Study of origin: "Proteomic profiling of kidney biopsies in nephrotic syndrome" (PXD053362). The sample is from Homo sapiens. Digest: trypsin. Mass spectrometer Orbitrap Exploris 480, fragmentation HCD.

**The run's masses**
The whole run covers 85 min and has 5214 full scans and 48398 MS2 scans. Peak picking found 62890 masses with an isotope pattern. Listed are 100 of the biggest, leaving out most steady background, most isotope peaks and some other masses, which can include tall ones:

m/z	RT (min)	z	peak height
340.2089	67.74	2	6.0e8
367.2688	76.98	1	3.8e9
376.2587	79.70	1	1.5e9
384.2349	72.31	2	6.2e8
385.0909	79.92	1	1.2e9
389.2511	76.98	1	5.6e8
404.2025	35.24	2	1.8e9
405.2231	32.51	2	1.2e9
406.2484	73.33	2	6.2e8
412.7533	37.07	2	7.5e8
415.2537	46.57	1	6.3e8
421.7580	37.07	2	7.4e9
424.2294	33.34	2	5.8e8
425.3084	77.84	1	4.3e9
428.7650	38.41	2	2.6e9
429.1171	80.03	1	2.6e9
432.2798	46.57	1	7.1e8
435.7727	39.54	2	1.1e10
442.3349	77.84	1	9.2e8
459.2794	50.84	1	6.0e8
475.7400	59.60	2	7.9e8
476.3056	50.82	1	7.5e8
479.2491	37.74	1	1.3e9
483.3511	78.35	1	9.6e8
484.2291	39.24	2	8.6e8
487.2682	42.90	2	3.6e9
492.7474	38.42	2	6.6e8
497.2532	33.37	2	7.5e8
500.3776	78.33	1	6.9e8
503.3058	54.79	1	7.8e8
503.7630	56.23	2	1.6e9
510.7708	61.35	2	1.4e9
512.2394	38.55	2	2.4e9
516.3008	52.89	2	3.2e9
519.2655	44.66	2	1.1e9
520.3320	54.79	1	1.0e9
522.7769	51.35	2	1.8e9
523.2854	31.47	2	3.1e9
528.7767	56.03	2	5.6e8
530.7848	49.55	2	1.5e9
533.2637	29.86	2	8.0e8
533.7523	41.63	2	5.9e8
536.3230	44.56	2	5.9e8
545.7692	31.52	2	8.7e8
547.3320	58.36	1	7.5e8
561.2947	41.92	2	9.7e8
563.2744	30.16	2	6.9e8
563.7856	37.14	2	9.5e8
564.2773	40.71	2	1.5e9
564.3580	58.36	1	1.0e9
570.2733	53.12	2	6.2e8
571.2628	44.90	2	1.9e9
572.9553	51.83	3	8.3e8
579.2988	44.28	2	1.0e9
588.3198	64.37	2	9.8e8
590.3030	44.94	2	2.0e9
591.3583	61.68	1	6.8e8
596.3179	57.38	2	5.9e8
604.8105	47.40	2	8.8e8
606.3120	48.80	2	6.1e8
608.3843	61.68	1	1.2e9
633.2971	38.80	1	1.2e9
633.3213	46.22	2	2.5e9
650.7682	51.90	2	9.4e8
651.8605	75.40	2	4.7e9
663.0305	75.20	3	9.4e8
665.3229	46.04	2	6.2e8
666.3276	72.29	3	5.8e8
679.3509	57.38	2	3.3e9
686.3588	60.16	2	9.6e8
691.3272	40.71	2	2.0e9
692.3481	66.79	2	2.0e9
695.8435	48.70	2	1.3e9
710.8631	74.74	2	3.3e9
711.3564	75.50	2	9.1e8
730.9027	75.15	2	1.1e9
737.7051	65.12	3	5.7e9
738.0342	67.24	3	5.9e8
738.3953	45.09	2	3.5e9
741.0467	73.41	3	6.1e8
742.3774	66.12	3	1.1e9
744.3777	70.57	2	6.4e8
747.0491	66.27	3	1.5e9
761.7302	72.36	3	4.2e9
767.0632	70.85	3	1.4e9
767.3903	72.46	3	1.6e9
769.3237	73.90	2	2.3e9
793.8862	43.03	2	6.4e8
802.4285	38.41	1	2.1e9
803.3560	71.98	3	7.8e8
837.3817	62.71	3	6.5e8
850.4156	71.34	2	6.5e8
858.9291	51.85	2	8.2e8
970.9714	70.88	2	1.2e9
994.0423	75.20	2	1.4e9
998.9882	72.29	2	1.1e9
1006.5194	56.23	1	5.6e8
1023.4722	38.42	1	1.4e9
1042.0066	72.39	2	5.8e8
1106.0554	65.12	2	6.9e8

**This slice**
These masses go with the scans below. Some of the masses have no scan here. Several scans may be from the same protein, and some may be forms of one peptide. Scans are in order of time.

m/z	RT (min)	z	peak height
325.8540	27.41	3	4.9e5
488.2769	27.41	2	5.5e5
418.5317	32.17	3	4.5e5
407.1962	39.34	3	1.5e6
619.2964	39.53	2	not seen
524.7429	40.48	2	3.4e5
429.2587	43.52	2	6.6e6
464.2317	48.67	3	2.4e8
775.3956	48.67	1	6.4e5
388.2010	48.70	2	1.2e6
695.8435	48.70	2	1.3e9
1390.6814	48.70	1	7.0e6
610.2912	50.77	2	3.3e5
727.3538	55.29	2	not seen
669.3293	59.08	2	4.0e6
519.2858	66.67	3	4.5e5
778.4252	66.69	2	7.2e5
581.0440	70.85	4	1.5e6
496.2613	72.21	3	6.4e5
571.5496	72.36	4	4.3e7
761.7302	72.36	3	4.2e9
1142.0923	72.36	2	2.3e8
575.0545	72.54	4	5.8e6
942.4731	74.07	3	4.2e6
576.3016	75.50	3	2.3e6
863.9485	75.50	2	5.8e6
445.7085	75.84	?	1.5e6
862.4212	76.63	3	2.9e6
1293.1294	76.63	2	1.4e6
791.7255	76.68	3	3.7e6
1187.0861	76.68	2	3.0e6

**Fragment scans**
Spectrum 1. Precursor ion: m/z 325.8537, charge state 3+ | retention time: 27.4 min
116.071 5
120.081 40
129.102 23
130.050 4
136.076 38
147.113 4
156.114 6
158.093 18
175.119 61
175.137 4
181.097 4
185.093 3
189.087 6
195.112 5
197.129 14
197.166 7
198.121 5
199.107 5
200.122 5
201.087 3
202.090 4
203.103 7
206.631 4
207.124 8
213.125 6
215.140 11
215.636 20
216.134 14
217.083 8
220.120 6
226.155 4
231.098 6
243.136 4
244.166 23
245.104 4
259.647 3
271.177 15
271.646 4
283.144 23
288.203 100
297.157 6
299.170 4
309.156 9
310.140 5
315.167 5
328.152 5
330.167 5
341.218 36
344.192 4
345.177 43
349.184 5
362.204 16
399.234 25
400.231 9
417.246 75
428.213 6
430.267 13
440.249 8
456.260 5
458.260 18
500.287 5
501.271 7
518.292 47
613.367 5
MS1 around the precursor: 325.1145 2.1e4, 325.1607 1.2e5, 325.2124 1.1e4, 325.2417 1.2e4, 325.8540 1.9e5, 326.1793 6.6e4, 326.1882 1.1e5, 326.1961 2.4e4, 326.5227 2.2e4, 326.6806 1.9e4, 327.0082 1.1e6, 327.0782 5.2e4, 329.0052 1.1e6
Match: KSEITELR 0.99
Source protein: Keratin, type I cytoskeletal 10 (KRT10, P13645) (or a close relative), a common contaminant
Labelled peaks: 288.203 is y2, 417.246 is y3, 175.119 is y1, 518.292 is y4, 345.177 is b3, 399.234 is y3-18, 458.260 is b4, 158.093 is y1-17, 271.177 is y2-17, 197.129 is IT-18 internal, 216.134 is b2, 430.267 is a4, 215.140 is IT internal, 217.083 is SE internal, 440.249 is b4-18, 501.271 is y4-17, 203.103 is TE-28 internal, 231.098 is TE internal, 189.087 is SE-28 internal, 613.367 is y5-18, 328.152 is b3-17, 198.121 is b2-18, 500.287 is y4-18, 200.122 is y3-18^2+, 199.107 is b2-17, 330.167 is SEI internal, 271.646 is b5-17^2+, 243.136 is EI internal, 259.647 is y4^2+

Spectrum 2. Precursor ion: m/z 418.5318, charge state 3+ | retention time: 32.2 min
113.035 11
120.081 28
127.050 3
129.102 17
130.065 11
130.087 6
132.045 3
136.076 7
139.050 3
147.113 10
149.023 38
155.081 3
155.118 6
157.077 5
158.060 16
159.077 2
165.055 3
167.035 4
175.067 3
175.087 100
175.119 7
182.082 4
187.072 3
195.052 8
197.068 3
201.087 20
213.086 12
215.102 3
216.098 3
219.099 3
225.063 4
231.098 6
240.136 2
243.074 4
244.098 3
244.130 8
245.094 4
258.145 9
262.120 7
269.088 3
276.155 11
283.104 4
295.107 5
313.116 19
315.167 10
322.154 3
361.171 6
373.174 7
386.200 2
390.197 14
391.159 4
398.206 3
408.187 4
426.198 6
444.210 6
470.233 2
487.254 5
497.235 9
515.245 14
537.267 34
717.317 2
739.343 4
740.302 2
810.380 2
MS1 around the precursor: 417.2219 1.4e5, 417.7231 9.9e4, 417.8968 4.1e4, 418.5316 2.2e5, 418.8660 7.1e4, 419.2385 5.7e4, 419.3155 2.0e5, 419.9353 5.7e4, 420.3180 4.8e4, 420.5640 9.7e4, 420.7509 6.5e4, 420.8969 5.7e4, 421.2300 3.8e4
Match: KDAEAW[+15.9949]FNEK 0.90
Source protein: Keratin, type I cytoskeletal 10 (KRT10, P13645) (or a close relative), a common contaminant
Labelled peaks: 537.267 is y4, 120.081 is F immonium, 129.102 is y1-18, 390.197 is y3, 515.245 is b5, 276.155 is y2, 315.167 is b3, 147.113 is y1, 497.235 is b5-18, 258.145 is y2-18, 244.130 is b2, 373.174 is y3-17, 444.210 is b4, 130.087 is y1-17, 426.198 is b4-18, 361.171 is y5-18^2+, 487.254 is a5, 391.159 is FNE internal, 739.343 is y5, 810.380 is y6, 717.317 is b6

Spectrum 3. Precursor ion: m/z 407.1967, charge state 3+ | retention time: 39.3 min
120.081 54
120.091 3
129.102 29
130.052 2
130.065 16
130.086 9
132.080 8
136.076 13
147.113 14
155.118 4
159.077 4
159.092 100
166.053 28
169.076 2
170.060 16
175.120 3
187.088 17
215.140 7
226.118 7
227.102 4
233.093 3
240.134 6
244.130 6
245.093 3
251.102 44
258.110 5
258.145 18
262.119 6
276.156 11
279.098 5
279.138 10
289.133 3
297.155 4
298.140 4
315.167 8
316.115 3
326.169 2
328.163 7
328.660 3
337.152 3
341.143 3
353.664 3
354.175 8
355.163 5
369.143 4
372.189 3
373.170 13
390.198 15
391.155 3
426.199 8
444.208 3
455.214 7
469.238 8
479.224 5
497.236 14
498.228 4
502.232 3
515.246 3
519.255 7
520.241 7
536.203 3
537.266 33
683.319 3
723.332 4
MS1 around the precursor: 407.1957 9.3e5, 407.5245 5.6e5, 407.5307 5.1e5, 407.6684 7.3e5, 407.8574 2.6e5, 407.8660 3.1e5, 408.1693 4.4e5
Relative to scan 2, the neutral mass is about 34.01 Da lighter. Shared peaks include that scan's b2, b3, y1, y2, y3 and y4. Shifted by that mass: that scan's b6 to 683.319.
Match: KDAE[-18.0106]AWFNEK 0.85
Source protein: Keratin, type I cytoskeletal 10 (KRT10, P13645) (or a close relative), a common contaminant
Labelled peaks: 159.092 is W immonium, 120.081 is F immonium, 537.266 is y4, 129.102 is y1-18, 258.145 is y2-18, 187.088 is y3-17^2+, 390.198 is y3, 147.113 is y1, 497.236 is b5, 373.170 is y3-17, 276.156 is y2, 130.086 is y1-17, 426.199 is b4, 469.238 is a5, 315.167 is b3, 226.118 is b2-18, 519.255 is y4-18, 520.241 is y4-17, 262.119 is FN internal, 244.130 is b2, 479.224 is b5-18, 369.143 is DAE[-18.0106]A internal, 227.102 is b2-17, 298.140 is b3-17, 297.155 is b3-18, 444.208 is y7-18^2+, 683.319 is b6, 353.664 is y5-17^2+, 372.189 is y3-18

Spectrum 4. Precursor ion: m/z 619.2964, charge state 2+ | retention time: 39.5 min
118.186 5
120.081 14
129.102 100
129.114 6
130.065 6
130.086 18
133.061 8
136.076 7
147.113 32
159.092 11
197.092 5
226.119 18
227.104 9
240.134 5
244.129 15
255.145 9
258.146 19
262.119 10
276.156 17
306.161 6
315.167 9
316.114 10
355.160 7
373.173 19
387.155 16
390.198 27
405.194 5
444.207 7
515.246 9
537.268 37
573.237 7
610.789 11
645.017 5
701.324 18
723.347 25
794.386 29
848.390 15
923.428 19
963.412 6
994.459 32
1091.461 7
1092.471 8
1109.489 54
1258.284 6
Relative to scan 2, this peptide measures about 16.00 Da lighter. The peaks in common include scan 2's b2, b3, b4, b5, y1, y2, y3 and y4. Shifted by that mass: scan 2's b6 to 701.324, y5 to 723.347, y6 to 794.386.
Match: KDAEAWFNEK 0.99
Source protein: Keratin, type I cytoskeletal 10 (KRT10, P13645) (or a close relative), a common contaminant
Labelled peaks: 129.102 is y1-18, 1109.489 is y9, 537.268 is y4, 994.459 is y8, 147.113 is y1, 794.386 is y6, 390.198 is y3, 723.347 is y5, 258.146 is y2-18, 373.173 is y3-17, 923.428 is y7, 130.086 is y1-17, 701.324 is b6, 226.119 is b2-18, 276.156 is y2, 848.390 is b7, 244.129 is b2, 120.081 is F immonium, 159.092 is W immonium, 610.789 is precursor-17^2+, 262.119 is FN internal, 316.114 is DAE internal, 315.167 is b3, 515.246 is b5, 227.104 is b2-17, 1092.471 is y9-17, 444.207 is b4, 405.194 is AWF internal

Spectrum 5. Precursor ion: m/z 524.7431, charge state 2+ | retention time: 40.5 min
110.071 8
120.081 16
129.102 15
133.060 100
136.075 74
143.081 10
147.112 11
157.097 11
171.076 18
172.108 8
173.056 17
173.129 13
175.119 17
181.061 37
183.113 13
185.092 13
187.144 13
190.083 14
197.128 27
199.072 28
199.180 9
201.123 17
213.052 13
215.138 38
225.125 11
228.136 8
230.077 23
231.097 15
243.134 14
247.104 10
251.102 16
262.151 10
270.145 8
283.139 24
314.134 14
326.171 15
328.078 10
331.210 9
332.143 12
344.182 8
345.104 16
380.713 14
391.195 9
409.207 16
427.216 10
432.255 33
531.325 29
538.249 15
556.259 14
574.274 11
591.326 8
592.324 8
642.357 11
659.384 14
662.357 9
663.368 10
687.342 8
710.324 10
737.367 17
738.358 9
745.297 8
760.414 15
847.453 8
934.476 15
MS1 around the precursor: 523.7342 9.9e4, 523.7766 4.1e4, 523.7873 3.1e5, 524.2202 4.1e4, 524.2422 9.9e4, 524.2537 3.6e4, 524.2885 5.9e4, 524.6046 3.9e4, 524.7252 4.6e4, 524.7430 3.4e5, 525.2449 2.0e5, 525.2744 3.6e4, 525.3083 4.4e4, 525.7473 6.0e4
Match: ELTTEIDNN 0.99
Source protein: Keratin, type I cytoskeletal 10 (KRT10, P13645) (or a close relative), a common contaminant
Labelled peaks: 133.060 is y1, 215.138 is a2, 230.077 is y2-17, 345.104 is y3-17, 326.171 is b3-18, 243.134 is b2, 556.259 is b5-18, 314.134 is TTE-18 internal, 332.143 is TTE internal, 225.125 is b2-18, 574.274 is b5, 427.216 is b4-18, 247.104 is y2, 344.182 is b3

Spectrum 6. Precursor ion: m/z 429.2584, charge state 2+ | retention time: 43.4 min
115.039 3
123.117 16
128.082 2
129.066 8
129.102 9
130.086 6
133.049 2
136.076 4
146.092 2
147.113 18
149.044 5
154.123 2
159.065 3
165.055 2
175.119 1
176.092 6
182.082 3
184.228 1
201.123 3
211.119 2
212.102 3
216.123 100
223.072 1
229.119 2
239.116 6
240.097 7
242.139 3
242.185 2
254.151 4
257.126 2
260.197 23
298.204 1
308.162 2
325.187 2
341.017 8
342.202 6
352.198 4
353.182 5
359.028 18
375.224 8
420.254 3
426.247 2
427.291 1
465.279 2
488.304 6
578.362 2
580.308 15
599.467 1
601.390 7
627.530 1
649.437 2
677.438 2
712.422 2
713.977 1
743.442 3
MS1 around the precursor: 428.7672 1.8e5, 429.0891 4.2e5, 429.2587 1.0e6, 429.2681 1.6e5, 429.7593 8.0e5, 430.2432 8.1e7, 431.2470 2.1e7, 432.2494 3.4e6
Match: QQLLDIK 0.99
Source protein: Keratin, type I cytoskeletal 10 (KRT10, P13645) (or a close relative), a common contaminant
Labelled peaks: 260.197 is y2, 147.113 is y1, 580.308 is b5-18, 129.102 is y1-18, 375.224 is y3, 240.097 is b2-17, 601.390 is y5, 130.086 is y1-17, 488.304 is y4, 239.116 is b2-18, 342.202 is LLD internal, 353.182 is b3-17, 352.198 is b3-18, 420.254 is precursor-18^2+, 712.422 is y6-17, 257.126 is b2, 242.185 is y2-18, 465.279 is b4-18

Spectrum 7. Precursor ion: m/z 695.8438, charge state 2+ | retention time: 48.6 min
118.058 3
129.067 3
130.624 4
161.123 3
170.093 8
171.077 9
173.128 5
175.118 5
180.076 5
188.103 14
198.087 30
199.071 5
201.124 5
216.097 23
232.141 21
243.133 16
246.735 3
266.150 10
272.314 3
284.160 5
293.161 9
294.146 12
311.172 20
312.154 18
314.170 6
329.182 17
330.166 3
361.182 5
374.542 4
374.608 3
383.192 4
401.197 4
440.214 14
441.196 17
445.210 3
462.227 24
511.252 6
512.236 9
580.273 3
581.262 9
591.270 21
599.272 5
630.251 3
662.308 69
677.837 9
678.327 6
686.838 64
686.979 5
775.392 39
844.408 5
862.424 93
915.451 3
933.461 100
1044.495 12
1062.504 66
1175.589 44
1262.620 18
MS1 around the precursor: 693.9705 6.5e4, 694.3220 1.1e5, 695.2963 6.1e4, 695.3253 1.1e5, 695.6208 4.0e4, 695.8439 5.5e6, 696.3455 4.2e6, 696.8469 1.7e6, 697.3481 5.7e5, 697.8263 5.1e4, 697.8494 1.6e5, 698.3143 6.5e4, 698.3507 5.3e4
Match: QSLEASLAETEGR 0.99
Source protein: Keratin, type I cytoskeletal 10 (KRT10, P13645) (or a close relative), a common contaminant
Labelled peaks: 933.461 is y9, 862.424 is y8, 662.308 is y6, 1062.504 is y10, 686.838 is precursor-18^2+, 1175.589 is y11, 775.392 is y7, 198.087 is b2-18, 462.227 is y4, 216.097 is b2, 232.141 is y2, 591.270 is y5, 311.172 is b3-18, 1262.620 is y12, 312.154 is b3-17, 441.196 is b4-17, 329.182 is b3, 243.133 is LE internal, 440.214 is b4-18, 188.103 is a2, 1044.495 is y10-18, 512.236 is b5-17, 511.252 is b5-18, 314.170 is LEA internal, 199.071 is b2-17, 173.128 is SL-28 internal, 201.124 is SL internal, 361.182 is y3, 844.408 is y8-18, 175.118 is y1, 330.166 is SLE internal, 915.451 is y9-18

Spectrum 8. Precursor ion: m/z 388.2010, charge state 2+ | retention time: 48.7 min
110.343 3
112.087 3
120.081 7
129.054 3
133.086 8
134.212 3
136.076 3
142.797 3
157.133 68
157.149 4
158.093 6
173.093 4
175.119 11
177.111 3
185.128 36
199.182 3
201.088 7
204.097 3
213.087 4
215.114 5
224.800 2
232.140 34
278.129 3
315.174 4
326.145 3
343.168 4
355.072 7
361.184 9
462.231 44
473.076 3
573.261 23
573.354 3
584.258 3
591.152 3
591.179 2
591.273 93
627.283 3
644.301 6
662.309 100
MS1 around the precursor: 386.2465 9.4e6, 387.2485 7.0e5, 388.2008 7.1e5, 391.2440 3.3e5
Relative to scan 7, the neutral mass is about 615.29 Da lighter. The two peak together, so the shorter may have broken off the longer in the ion source. The peaks in common include that scan's y1, y2, y3, y4, y5 and y6.
Match: LAETEGR 0.99
Source protein: Keratin, type I cytoskeletal 10 (KRT10, P13645) (or a close relative), a common contaminant
Labelled peaks: 662.309 is y6, 591.273 is y5, 157.133 is a2, 462.231 is y4, 185.128 is b2, 232.140 is y2, 573.261 is y5-18, 175.119 is y1, 361.184 is y3, 201.088 is AE internal, 644.301 is y6-18, 158.093 is y1-17, 215.114 is y2-17, 173.093 is AE-28 internal, 343.168 is y3-18, 112.087 is R-17 immonium

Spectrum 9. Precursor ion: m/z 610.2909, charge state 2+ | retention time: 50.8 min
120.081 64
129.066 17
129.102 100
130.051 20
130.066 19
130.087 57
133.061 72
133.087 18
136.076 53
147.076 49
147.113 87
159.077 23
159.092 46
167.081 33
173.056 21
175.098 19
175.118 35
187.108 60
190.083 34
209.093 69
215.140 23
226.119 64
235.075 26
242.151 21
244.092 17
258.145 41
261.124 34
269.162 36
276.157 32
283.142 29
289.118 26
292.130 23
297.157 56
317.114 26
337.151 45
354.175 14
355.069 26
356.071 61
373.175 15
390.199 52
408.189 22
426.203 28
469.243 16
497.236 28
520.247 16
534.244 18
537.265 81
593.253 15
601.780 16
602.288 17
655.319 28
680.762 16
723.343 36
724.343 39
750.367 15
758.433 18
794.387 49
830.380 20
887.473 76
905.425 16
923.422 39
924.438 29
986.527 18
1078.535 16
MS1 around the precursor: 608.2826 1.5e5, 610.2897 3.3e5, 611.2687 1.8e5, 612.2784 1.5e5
Same neutral mass as scan 3, at another charge, but 11 min later. A modification may sit on another residue here, which would move the fragments between the two sites. Recurring here: that scan's b4, b5, y1, y2, y3 and y4.
Match: KD[-18.0106]AEAWFNEK 0.85
Source protein: Keratin, type I cytoskeletal 10 (KRT10, P13645) (or a close relative), a common contaminant
Labelled peaks: 129.102 is y1-18, 147.113 is y1, 537.265 is y4, 209.093 is b2-17, 120.081 is F immonium, 226.119 is b2, 130.087 is y1-17, 297.157 is b3, 390.199 is y3, 794.387 is y6, 159.092 is W immonium, 258.145 is y2-18, 923.422 is y7, 723.343 is y5, 269.162 is a3, 276.157 is y2, 426.203 is b4, 497.236 is b5, 408.189 is b4-18, 830.380 is b7, 244.092 is NE internal, 469.243 is a5, 905.425 is y7-18, 601.780 is precursor-17^2+, 520.247 is y4-17, 373.175 is y3-17

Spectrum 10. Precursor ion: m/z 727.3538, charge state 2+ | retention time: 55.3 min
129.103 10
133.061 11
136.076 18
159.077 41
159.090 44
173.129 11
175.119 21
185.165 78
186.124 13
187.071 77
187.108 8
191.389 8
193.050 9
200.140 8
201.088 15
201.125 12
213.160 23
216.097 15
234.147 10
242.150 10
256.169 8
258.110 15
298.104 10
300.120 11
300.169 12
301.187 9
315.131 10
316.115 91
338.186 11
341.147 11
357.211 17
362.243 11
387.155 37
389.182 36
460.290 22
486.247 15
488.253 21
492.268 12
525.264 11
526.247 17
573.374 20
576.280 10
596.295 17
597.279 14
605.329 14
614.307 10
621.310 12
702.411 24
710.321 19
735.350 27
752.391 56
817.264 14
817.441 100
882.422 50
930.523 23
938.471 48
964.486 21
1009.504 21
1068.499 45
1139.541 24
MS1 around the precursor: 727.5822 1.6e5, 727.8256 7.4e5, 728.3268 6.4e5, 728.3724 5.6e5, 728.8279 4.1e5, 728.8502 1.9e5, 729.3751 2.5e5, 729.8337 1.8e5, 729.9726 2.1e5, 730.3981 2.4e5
Match: no peptide assigned

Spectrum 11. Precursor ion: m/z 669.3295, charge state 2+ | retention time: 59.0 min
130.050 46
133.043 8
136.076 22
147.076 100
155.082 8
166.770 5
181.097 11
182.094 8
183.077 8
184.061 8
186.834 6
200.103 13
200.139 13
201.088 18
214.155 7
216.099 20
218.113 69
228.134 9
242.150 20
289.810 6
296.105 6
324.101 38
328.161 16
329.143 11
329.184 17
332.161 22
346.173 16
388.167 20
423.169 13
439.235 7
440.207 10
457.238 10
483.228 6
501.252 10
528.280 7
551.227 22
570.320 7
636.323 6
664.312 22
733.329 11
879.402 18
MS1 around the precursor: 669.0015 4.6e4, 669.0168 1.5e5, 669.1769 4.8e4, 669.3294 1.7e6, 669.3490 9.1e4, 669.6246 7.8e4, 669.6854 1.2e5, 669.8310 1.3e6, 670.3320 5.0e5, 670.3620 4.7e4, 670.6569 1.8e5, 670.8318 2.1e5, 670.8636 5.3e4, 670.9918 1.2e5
Match: YC[+57.0215]VQLSQIQAQ 0.99
Source protein: Keratin, type I cytoskeletal 10 (KRT10, P13645) (or a close relative), a common contaminant
Labelled peaks: 147.076 is y1, 218.113 is y2, 130.050 is y1-17, 324.101 is b2, 664.312 is b5, 551.227 is b4, 136.076 is Y immonium, 388.167 is C[+57.0215]VQ internal, 242.150 is QL internal, 216.099 is SQ internal, 879.402 is b7, 201.088 is y2-17, 329.184 is QLS internal, 328.161 is y3-18, 346.173 is y3, 200.139 is VQ-28 internal, 200.103 is y2-18, 423.169 is b3, 329.143 is y3-17, 733.329 is b6-18, 501.252 is C[+57.0215]VQL internal, 457.238 is QLSQ internal, 228.134 is VQ internal, 133.043 is C(cam) immonium, 214.155 is QL-28 internal, 296.105 is a2

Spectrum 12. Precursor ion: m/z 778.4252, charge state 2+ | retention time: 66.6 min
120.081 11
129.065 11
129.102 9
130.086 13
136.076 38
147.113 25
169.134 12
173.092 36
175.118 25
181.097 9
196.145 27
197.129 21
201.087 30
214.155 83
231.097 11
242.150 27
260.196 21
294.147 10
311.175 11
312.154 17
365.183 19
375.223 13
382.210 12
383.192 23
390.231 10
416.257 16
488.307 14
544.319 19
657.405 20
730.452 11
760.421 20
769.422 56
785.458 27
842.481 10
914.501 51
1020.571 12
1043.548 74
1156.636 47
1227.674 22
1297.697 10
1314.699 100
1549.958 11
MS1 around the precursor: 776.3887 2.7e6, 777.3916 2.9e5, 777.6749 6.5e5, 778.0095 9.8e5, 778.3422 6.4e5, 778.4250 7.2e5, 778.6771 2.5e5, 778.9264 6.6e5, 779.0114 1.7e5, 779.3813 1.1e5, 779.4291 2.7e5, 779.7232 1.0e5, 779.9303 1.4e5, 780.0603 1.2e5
Match: QISALEEQLQQIR 0.99
Source protein: Keratin, type I cytoskeletal 10 (KRT10, P13645) (or a close relative), a common contaminant
Labelled peaks: 1314.699 is y11, 214.155 is a2, 1043.548 is y8, 769.422 is precursor-18^2+, 914.501 is y7, 1156.636 is y9, 785.458 is y6, 242.150 is b2, 175.118 is y1, 383.192 is b4-17, 1227.674 is y10, 657.405 is y5, 544.319 is y4, 312.154 is b3-17, 416.257 is y3, 382.210 is b4-18, 311.175 is b3-18, 1297.697 is y11-17

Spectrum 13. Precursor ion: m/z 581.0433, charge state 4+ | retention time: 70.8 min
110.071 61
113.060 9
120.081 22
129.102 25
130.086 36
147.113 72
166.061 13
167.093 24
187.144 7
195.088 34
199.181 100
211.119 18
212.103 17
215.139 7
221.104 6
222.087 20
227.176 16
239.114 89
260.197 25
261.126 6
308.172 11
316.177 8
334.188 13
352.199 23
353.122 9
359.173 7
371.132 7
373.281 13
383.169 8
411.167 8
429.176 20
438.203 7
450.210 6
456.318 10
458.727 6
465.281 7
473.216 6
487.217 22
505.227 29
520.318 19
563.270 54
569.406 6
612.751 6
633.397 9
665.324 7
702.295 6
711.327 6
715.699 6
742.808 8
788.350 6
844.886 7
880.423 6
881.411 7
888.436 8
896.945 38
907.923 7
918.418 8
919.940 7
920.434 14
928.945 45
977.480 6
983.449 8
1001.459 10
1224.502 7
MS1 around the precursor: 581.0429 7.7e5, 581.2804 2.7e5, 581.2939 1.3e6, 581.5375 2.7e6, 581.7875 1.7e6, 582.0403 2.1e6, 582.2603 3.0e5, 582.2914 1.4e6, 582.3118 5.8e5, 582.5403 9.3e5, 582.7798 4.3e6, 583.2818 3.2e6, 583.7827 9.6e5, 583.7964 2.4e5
Match: IITHPNFNGNTLDNDIM[+15.9949]LIK with a sodium ion in place of a proton (+21.982 Da) (unlocalised) 0.40
Source protein: Trypsin (P00761, Sus scrofa), a common contaminant, if the peptide is right
Labelled peaks: 199.181 is a2, 239.114 is TH internal, 147.113 is y1, 110.071 is H immonium, 928.945 is y16^2+, 896.945 is y16-64^2+, 130.086 is y1-17, 260.197 is y2, 129.102 is y1-18, 352.199 is ITH internal, 120.081 is F immonium, 520.318 is y4, 211.119 is TH-28 internal, 212.103 is PN internal, 227.176 is b2, 920.434 is y16-17^2+, 334.188 is ITH-18 internal, 373.281 is y3, 456.318 is y4-64, 633.397 is y5, 359.173 is PNF internal, 187.144 is y3^2+, 465.281 is b4, 665.324 is y17^3+, 215.139 is IT internal, 919.940 is y16-18^2+, 844.886 is b15^2+, 221.104 is TH-18 internal, 569.406 is y5-64, 473.216 is PNFN internal, 450.210 is THPN internal, 880.423 is y15^2+, 261.126 is IM[+15.9949] internal, 977.480 is b9-17

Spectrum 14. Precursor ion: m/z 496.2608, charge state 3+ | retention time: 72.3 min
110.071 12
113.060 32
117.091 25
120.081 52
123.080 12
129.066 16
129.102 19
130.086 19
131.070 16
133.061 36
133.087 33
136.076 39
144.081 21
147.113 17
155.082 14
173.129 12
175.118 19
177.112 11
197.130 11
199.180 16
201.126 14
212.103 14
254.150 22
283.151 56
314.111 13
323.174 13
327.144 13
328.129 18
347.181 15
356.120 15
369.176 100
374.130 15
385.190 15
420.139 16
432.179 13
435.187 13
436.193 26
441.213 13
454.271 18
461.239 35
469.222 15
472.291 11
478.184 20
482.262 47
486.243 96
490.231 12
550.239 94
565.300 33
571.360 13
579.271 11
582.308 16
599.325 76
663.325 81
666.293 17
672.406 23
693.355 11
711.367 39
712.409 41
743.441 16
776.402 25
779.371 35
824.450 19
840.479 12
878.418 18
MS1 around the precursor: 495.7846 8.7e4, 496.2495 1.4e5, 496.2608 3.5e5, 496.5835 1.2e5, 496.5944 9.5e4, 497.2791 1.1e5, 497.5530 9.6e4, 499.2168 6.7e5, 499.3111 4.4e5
Match: PGVDLTQLLNNM[+15.9949]R 0.99
Source protein: Keratin, type I cytoskeletal 10 (KRT10, P13645) (or a close relative), a common contaminant
Labelled peaks: 369.176 is b4, 486.243 is y4-64, 550.239 is y4, 663.325 is y5, 599.325 is y5-64, 482.262 is b5, 712.409 is y6-64, 711.367 is b7, 565.300 is b6-18, 436.193 is y3, 776.402 is y6, 254.150 is b3, 175.118 is y1, 824.450 is b8, 155.082 is b2, 693.355 is b7-18

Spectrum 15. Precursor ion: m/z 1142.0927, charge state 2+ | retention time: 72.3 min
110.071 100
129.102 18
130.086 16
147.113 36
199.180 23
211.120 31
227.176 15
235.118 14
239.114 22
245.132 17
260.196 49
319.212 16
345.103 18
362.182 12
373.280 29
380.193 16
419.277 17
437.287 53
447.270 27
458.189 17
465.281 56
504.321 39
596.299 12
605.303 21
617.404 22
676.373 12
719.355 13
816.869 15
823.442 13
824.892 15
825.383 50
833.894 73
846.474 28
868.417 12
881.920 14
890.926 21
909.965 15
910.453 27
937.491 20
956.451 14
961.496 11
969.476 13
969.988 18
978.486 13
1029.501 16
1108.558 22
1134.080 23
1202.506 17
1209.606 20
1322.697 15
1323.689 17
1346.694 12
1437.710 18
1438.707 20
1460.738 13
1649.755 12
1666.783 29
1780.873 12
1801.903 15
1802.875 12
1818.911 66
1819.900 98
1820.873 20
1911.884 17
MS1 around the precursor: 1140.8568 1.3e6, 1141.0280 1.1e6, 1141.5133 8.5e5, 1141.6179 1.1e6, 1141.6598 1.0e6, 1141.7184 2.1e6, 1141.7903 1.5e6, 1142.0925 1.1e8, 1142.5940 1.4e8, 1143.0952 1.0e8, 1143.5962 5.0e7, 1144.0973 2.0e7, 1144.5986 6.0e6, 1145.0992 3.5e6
Match: IITHPNFNGNTLDNDIMLIK 0.99
Source protein: Trypsin (P00761, Sus scrofa), a common contaminant
Labelled peaks: 110.071 is H immonium, 1819.900 is y16 isotope, 833.894 is b15^2+, 1818.911 is y16, 465.281 is b4, 437.287 is a4, 825.383 is b15-17^2+, 260.196 is y2, 504.321 is y4, 147.113 is y1, 211.120 is TH-28 internal, 1666.783 is b15, 373.280 is y3, 846.474 is y7, 447.270 is b4-18, 199.180 is a2, 239.114 is TH internal, 617.404 is y5, 1108.558 is b10, 605.303 is b11^2+, 1209.606 is b11, 937.491 is b8, 1438.707 is b13 isotope, 345.103 is DND internal, 1437.710 is b13, 129.102 is y1-18, 245.132 is IM internal, 1323.689 is b12 isotope, 458.189 is LDND internal, 130.086 is y1-17, 1322.697 is b12, 227.176 is b2, 824.892 is b15-18^2+, 235.118 is HP internal, 881.920 is b16-17^2+, 1460.738 is y13, 978.486 is y17^2+, 719.355 is b13^2+, 969.476 is y17-18^2+, 823.442 is b7, 596.299 is b11-18^2+, 676.373 is b6, 1649.755 is b15-17, 1346.694 is y12, 961.496 is y8

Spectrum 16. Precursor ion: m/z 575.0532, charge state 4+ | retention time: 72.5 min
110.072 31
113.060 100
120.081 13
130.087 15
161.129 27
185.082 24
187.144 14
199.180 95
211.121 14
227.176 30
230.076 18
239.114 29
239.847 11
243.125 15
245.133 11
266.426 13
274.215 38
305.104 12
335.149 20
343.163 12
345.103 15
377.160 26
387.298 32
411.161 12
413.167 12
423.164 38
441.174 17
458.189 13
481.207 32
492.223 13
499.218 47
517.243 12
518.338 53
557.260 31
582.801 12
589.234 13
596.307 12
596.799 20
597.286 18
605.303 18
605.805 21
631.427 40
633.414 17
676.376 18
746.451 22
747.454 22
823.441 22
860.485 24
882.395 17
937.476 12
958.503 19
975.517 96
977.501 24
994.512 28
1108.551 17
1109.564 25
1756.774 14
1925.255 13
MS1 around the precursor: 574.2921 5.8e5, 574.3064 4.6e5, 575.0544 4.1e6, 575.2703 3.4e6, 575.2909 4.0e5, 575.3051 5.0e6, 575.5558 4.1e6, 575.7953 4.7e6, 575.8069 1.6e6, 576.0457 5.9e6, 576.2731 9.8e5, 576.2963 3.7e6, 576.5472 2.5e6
Match: not identified

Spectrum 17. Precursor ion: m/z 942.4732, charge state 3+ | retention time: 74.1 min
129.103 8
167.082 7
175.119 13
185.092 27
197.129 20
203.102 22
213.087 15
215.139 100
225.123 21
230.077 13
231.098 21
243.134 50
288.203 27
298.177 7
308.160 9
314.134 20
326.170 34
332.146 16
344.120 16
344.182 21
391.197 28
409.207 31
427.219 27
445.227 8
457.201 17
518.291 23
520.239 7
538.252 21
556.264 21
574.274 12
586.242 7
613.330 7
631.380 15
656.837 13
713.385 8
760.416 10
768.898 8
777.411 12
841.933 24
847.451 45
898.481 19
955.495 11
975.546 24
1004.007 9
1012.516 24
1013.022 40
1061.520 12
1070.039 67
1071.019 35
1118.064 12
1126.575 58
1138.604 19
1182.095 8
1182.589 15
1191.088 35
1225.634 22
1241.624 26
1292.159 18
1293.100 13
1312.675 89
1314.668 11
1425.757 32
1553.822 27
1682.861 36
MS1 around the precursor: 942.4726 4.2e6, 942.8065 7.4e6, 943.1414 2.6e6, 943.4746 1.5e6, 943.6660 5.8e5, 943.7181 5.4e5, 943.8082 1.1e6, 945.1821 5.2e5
Compared with scan 5, this peptide measures about 1776.93 Da heavier. The peaks in common include scan 5's b2, b3 and b5.
Match: ELTTEIDNNIEQISSYKSEITELR 0.99
Source protein: Keratin, type I cytoskeletal 10 (KRT10, P13645) (or a close relative), a common contaminant
Labelled peaks: 215.139 is a2, 1312.675 is y11, 1070.039 is y18^2+, 1126.575 is y19^2+, 243.134 is b2, 847.451 is y7, 1013.022 is y17^2+ isotope, 1682.861 is y14, 1191.088 is y20^2+, 326.170 is b3-18, 1425.757 is y12, 288.203 is y2, 185.092 is TT-18 internal, 427.219 is b4-18, 1553.822 is y13, 1241.624 is y21^2+, 1012.516 is y17^2+, 975.546 is y8, 841.933 is y14^2+, 518.291 is y4, 1225.634 is y10, 203.102 is TT internal, 231.098 is TE internal, 556.264 is b5-18, 225.123 is b2-18, 344.182 is b3, 314.134 is TTE-18 internal, 1138.604 is y9, 898.481 is y15^2+, 1292.159 is y22^2+, 457.201 is IDNN internal, 332.146 is TTE internal, 344.120 is DNN internal, 1182.589 is y20-17^2+, 213.087 is TE-18 internal, 631.380 is y5, 175.119 is y1, 656.837 is y11^2+, 230.077 is DN internal, 574.274 is b5, 777.411 is y13^2+, 1061.520 is y18-17^2+, 1118.064 is y19-17^2+, 955.495 is y16^2+, 760.416 is y6, 1004.007 is y17-17^2+, 445.227 is b4, 713.385 is y12^2+, 768.898 is y13-17^2+, 1182.095 is y20-18^2+, 613.330 is y10^2+

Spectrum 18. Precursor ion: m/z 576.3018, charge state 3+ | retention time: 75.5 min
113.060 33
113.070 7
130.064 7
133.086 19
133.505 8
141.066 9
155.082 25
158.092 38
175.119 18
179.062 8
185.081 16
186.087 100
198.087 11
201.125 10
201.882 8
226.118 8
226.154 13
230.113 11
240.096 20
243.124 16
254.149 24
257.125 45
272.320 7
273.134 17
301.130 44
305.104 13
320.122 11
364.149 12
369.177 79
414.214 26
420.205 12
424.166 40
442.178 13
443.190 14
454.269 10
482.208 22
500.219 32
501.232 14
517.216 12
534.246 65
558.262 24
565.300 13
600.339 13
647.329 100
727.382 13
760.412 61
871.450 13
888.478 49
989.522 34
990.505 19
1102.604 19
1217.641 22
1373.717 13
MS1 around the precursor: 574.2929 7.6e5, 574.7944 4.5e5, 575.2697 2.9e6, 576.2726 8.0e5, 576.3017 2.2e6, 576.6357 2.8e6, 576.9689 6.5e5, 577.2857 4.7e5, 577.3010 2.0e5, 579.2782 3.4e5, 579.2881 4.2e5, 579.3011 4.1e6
Match: NAAPGVDLTQLLNNMR 0.99
Source protein: Keratin, type I cytoskeletal 10 (KRT10, P13645) (or a close relative), a common contaminant
Labelled peaks: 647.329 is y5, 186.087 is b2, 369.177 is PGVD internal, 534.246 is y4, 760.412 is y6, 888.478 is y7, 257.125 is b3, 158.092 is a2, 989.522 is y8, 155.082 is PG internal, 254.149 is PGV internal, 1217.641 is y10, 240.096 is b3-17, 1102.604 is y9, 175.119 is y1, 727.382 is y13-17^2+, 871.450 is y7-17, 1373.717 is y12, 420.205 is y3, 517.216 is y4-17, 230.113 is TQ internal, 226.118 is APG internal

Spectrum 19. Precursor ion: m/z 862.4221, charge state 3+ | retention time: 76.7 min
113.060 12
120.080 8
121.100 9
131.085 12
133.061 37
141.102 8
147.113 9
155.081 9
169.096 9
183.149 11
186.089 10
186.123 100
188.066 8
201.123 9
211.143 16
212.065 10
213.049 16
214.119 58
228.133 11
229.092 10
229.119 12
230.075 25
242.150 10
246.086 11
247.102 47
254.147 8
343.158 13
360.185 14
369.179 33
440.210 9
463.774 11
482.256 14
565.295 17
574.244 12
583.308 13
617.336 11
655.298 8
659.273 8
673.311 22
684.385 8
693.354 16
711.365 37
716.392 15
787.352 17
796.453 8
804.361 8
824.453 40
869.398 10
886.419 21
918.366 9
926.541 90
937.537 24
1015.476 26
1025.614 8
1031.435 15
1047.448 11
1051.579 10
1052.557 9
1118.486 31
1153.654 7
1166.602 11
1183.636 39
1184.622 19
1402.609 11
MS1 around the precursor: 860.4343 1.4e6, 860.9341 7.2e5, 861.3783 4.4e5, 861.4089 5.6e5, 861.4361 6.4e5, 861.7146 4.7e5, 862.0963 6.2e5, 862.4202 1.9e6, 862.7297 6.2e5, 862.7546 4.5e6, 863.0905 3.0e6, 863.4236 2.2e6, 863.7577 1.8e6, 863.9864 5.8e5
Match: NVSTGDVNVEMNAAPGVDLTQLLNN 0.90
Source protein: Keratin, type I cytoskeletal 10 (KRT10, P13645) (or a close relative), a common contaminant
Labelled peaks: 186.123 is a2, 214.119 is b2, 247.102 is y2, 1183.636 is y11, 133.061 is y1, 1015.476 is b10, 230.075 is y2-17, 673.311 is b7, 886.419 is b9, 787.352 is b8, 360.185 is y3, 482.256 is PGVDL internal, 583.308 is PGVDLT internal, 343.158 is y3-17, 574.244 is b6, 229.119 is VE internal, 1166.602 is y11-17, 228.133 is LN internal, 1402.609 is b14, 229.092 is y2-18, 869.398 is b9-17, 242.150 is QL internal, 169.096 is AP internal, 201.123 is VE-28 internal, 155.081 is PG internal, 141.102 is AP-28 internal, 254.147 is PGV internal, 655.298 is b7-18

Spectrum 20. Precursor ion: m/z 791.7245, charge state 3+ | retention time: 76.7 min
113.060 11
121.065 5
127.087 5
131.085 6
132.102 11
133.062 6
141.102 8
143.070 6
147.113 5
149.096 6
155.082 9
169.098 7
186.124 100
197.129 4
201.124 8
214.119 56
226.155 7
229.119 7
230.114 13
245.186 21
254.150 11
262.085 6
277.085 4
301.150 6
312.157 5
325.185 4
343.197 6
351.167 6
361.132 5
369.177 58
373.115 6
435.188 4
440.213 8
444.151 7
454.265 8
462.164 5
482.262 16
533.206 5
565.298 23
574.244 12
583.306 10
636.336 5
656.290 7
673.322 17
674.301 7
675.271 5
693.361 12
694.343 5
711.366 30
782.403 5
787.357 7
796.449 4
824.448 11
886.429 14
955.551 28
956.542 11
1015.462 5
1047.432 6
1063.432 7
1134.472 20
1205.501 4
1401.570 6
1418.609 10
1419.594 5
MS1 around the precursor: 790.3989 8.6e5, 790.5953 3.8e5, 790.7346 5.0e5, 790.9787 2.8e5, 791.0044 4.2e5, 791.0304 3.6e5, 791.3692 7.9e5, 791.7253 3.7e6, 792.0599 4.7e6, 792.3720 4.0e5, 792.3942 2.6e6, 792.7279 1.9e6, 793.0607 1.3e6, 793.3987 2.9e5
Against scan 19, this peptide measures about 212.09 Da lighter. Shared peaks include that scan's b2, b6, b7, b8, b9 and b10.
Match: NVSTGDVNVEM[+15.9949]NAAPGVDLTQLL 0.90
Source protein: Keratin, type I cytoskeletal 10 (KRT10, P13645) (or a close relative), a common contaminant
Labelled peaks: 186.124 is a2, 369.177 is PGVD internal, 214.119 is b2, 955.551 is y9, 245.186 is y2, 673.322 is b7, 482.262 is PGVDL internal, 886.429 is b9, 230.114 is TQ internal, 574.244 is b6, 254.150 is PGV internal, 132.102 is y1, 583.306 is PGVDLT internal, 1418.609 is b14, 155.082 is PG internal, 141.102 is AP-28 internal, 201.124 is VE-28 internal, 169.098 is AP internal, 229.119 is VE internal, 787.357 is b8, 656.290 is b7-17, 301.150 is b3, 262.085 is M[+15.9949]N internal, 1401.570 is b14-17, 343.197 is LTQ internal, 361.132 is STGD internal, 127.087 is PG-28 internal, 1015.462 is b10, 462.164 is EM[+15.9949]NA internal, 325.185 is APGV internal, 277.085 is EM[+15.9949] internal

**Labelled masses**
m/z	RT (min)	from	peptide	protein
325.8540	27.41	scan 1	KSEITELR	KRT10 (or a close relative), a contaminant
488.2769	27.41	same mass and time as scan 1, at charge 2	KSEITELR	KRT10 (or a close relative), a contaminant
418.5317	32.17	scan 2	KDAEAW[+15.9949]FNEK	KRT10 (or a close relative), a contaminant
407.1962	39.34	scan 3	KDAE[-18.0106]AWFNEK	KRT10 (or a close relative), a contaminant
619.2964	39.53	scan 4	KDAEAWFNEK	KRT10 (or a close relative), a contaminant
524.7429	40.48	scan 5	ELTTEIDNN	KRT10 (or a close relative), a contaminant
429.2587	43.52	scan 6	QQLLDIK	KRT10 (or a close relative), a contaminant
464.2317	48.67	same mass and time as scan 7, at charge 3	QSLEASLAETEGR	KRT10 (or a close relative), a contaminant
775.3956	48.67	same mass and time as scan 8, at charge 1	LAETEGR	KRT10 (or a close relative), a contaminant
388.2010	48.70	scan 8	LAETEGR	KRT10 (or a close relative), a contaminant
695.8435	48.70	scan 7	QSLEASLAETEGR	KRT10 (or a close relative), a contaminant
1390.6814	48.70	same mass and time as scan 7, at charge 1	QSLEASLAETEGR	KRT10 (or a close relative), a contaminant
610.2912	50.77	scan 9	KD[-18.0106]AEAWFNEK	KRT10 (or a close relative), a contaminant
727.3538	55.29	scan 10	unassigned	-
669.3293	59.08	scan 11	YC[+57.0215]VQLSQIQAQ	KRT10 (or a close relative), a contaminant
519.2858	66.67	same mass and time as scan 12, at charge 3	QISALEEQLQQIR	KRT10 (or a close relative), a contaminant
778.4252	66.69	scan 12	QISALEEQLQQIR	KRT10 (or a close relative), a contaminant
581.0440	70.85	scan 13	IITHPNFNGNTLDNDIM[+15.9949]LIK + a sodium ion in place of a proton (+21.982 Da) (site open) (only a guess)	Trypsin (P00761) of Sus scrofa, a contaminant, if the peptide is right
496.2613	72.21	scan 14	PGVDLTQLLNNM[+15.9949]R	KRT10 (or a close relative), a contaminant
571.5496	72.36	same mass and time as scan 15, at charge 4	IITHPNFNGNTLDNDIMLIK	Trypsin (P00761) of Sus scrofa, a contaminant
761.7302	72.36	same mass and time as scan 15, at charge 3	IITHPNFNGNTLDNDIMLIK	Trypsin (P00761) of Sus scrofa, a contaminant
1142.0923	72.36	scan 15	IITHPNFNGNTLDNDIMLIK	Trypsin (P00761) of Sus scrofa, a contaminant
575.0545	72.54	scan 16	unassigned	-
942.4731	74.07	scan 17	ELTTEIDNNIEQISSYKSEITELR	KRT10 (or a close relative), a contaminant
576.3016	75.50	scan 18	NAAPGVDLTQLLNNMR	KRT10 (or a close relative), a contaminant
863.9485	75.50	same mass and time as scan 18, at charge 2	NAAPGVDLTQLLNNMR	KRT10 (or a close relative), a contaminant
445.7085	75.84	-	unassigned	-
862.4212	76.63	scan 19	NVSTGDVNVEMNAAPGVDLTQLLNN	KRT10 (or a close relative), a contaminant
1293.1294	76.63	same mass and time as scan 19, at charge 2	NVSTGDVNVEMNAAPGVDLTQLLNN	KRT10 (or a close relative), a contaminant
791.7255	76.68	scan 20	NVSTGDVNVEM[+15.9949]NAAPGVDLTQLL	KRT10 (or a close relative), a contaminant
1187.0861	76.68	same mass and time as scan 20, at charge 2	NVSTGDVNVEM[+15.9949]NAAPGVDLTQLL	KRT10 (or a close relative), a contaminant

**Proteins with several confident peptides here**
- Scans 1, 2, 3, 4, 5, 6, 7, 8, 9, 11, 12, 14, 17, 18, 19 and 20: 13 peptides of Keratin, type I cytoskeletal 10 (KRT10, P13645), a common contaminant. These scans cover residues 296-322, 334-343, 346-369, 387-422 and 433-439 of its 584 residues. 1 of the peptides could also come from a close relative.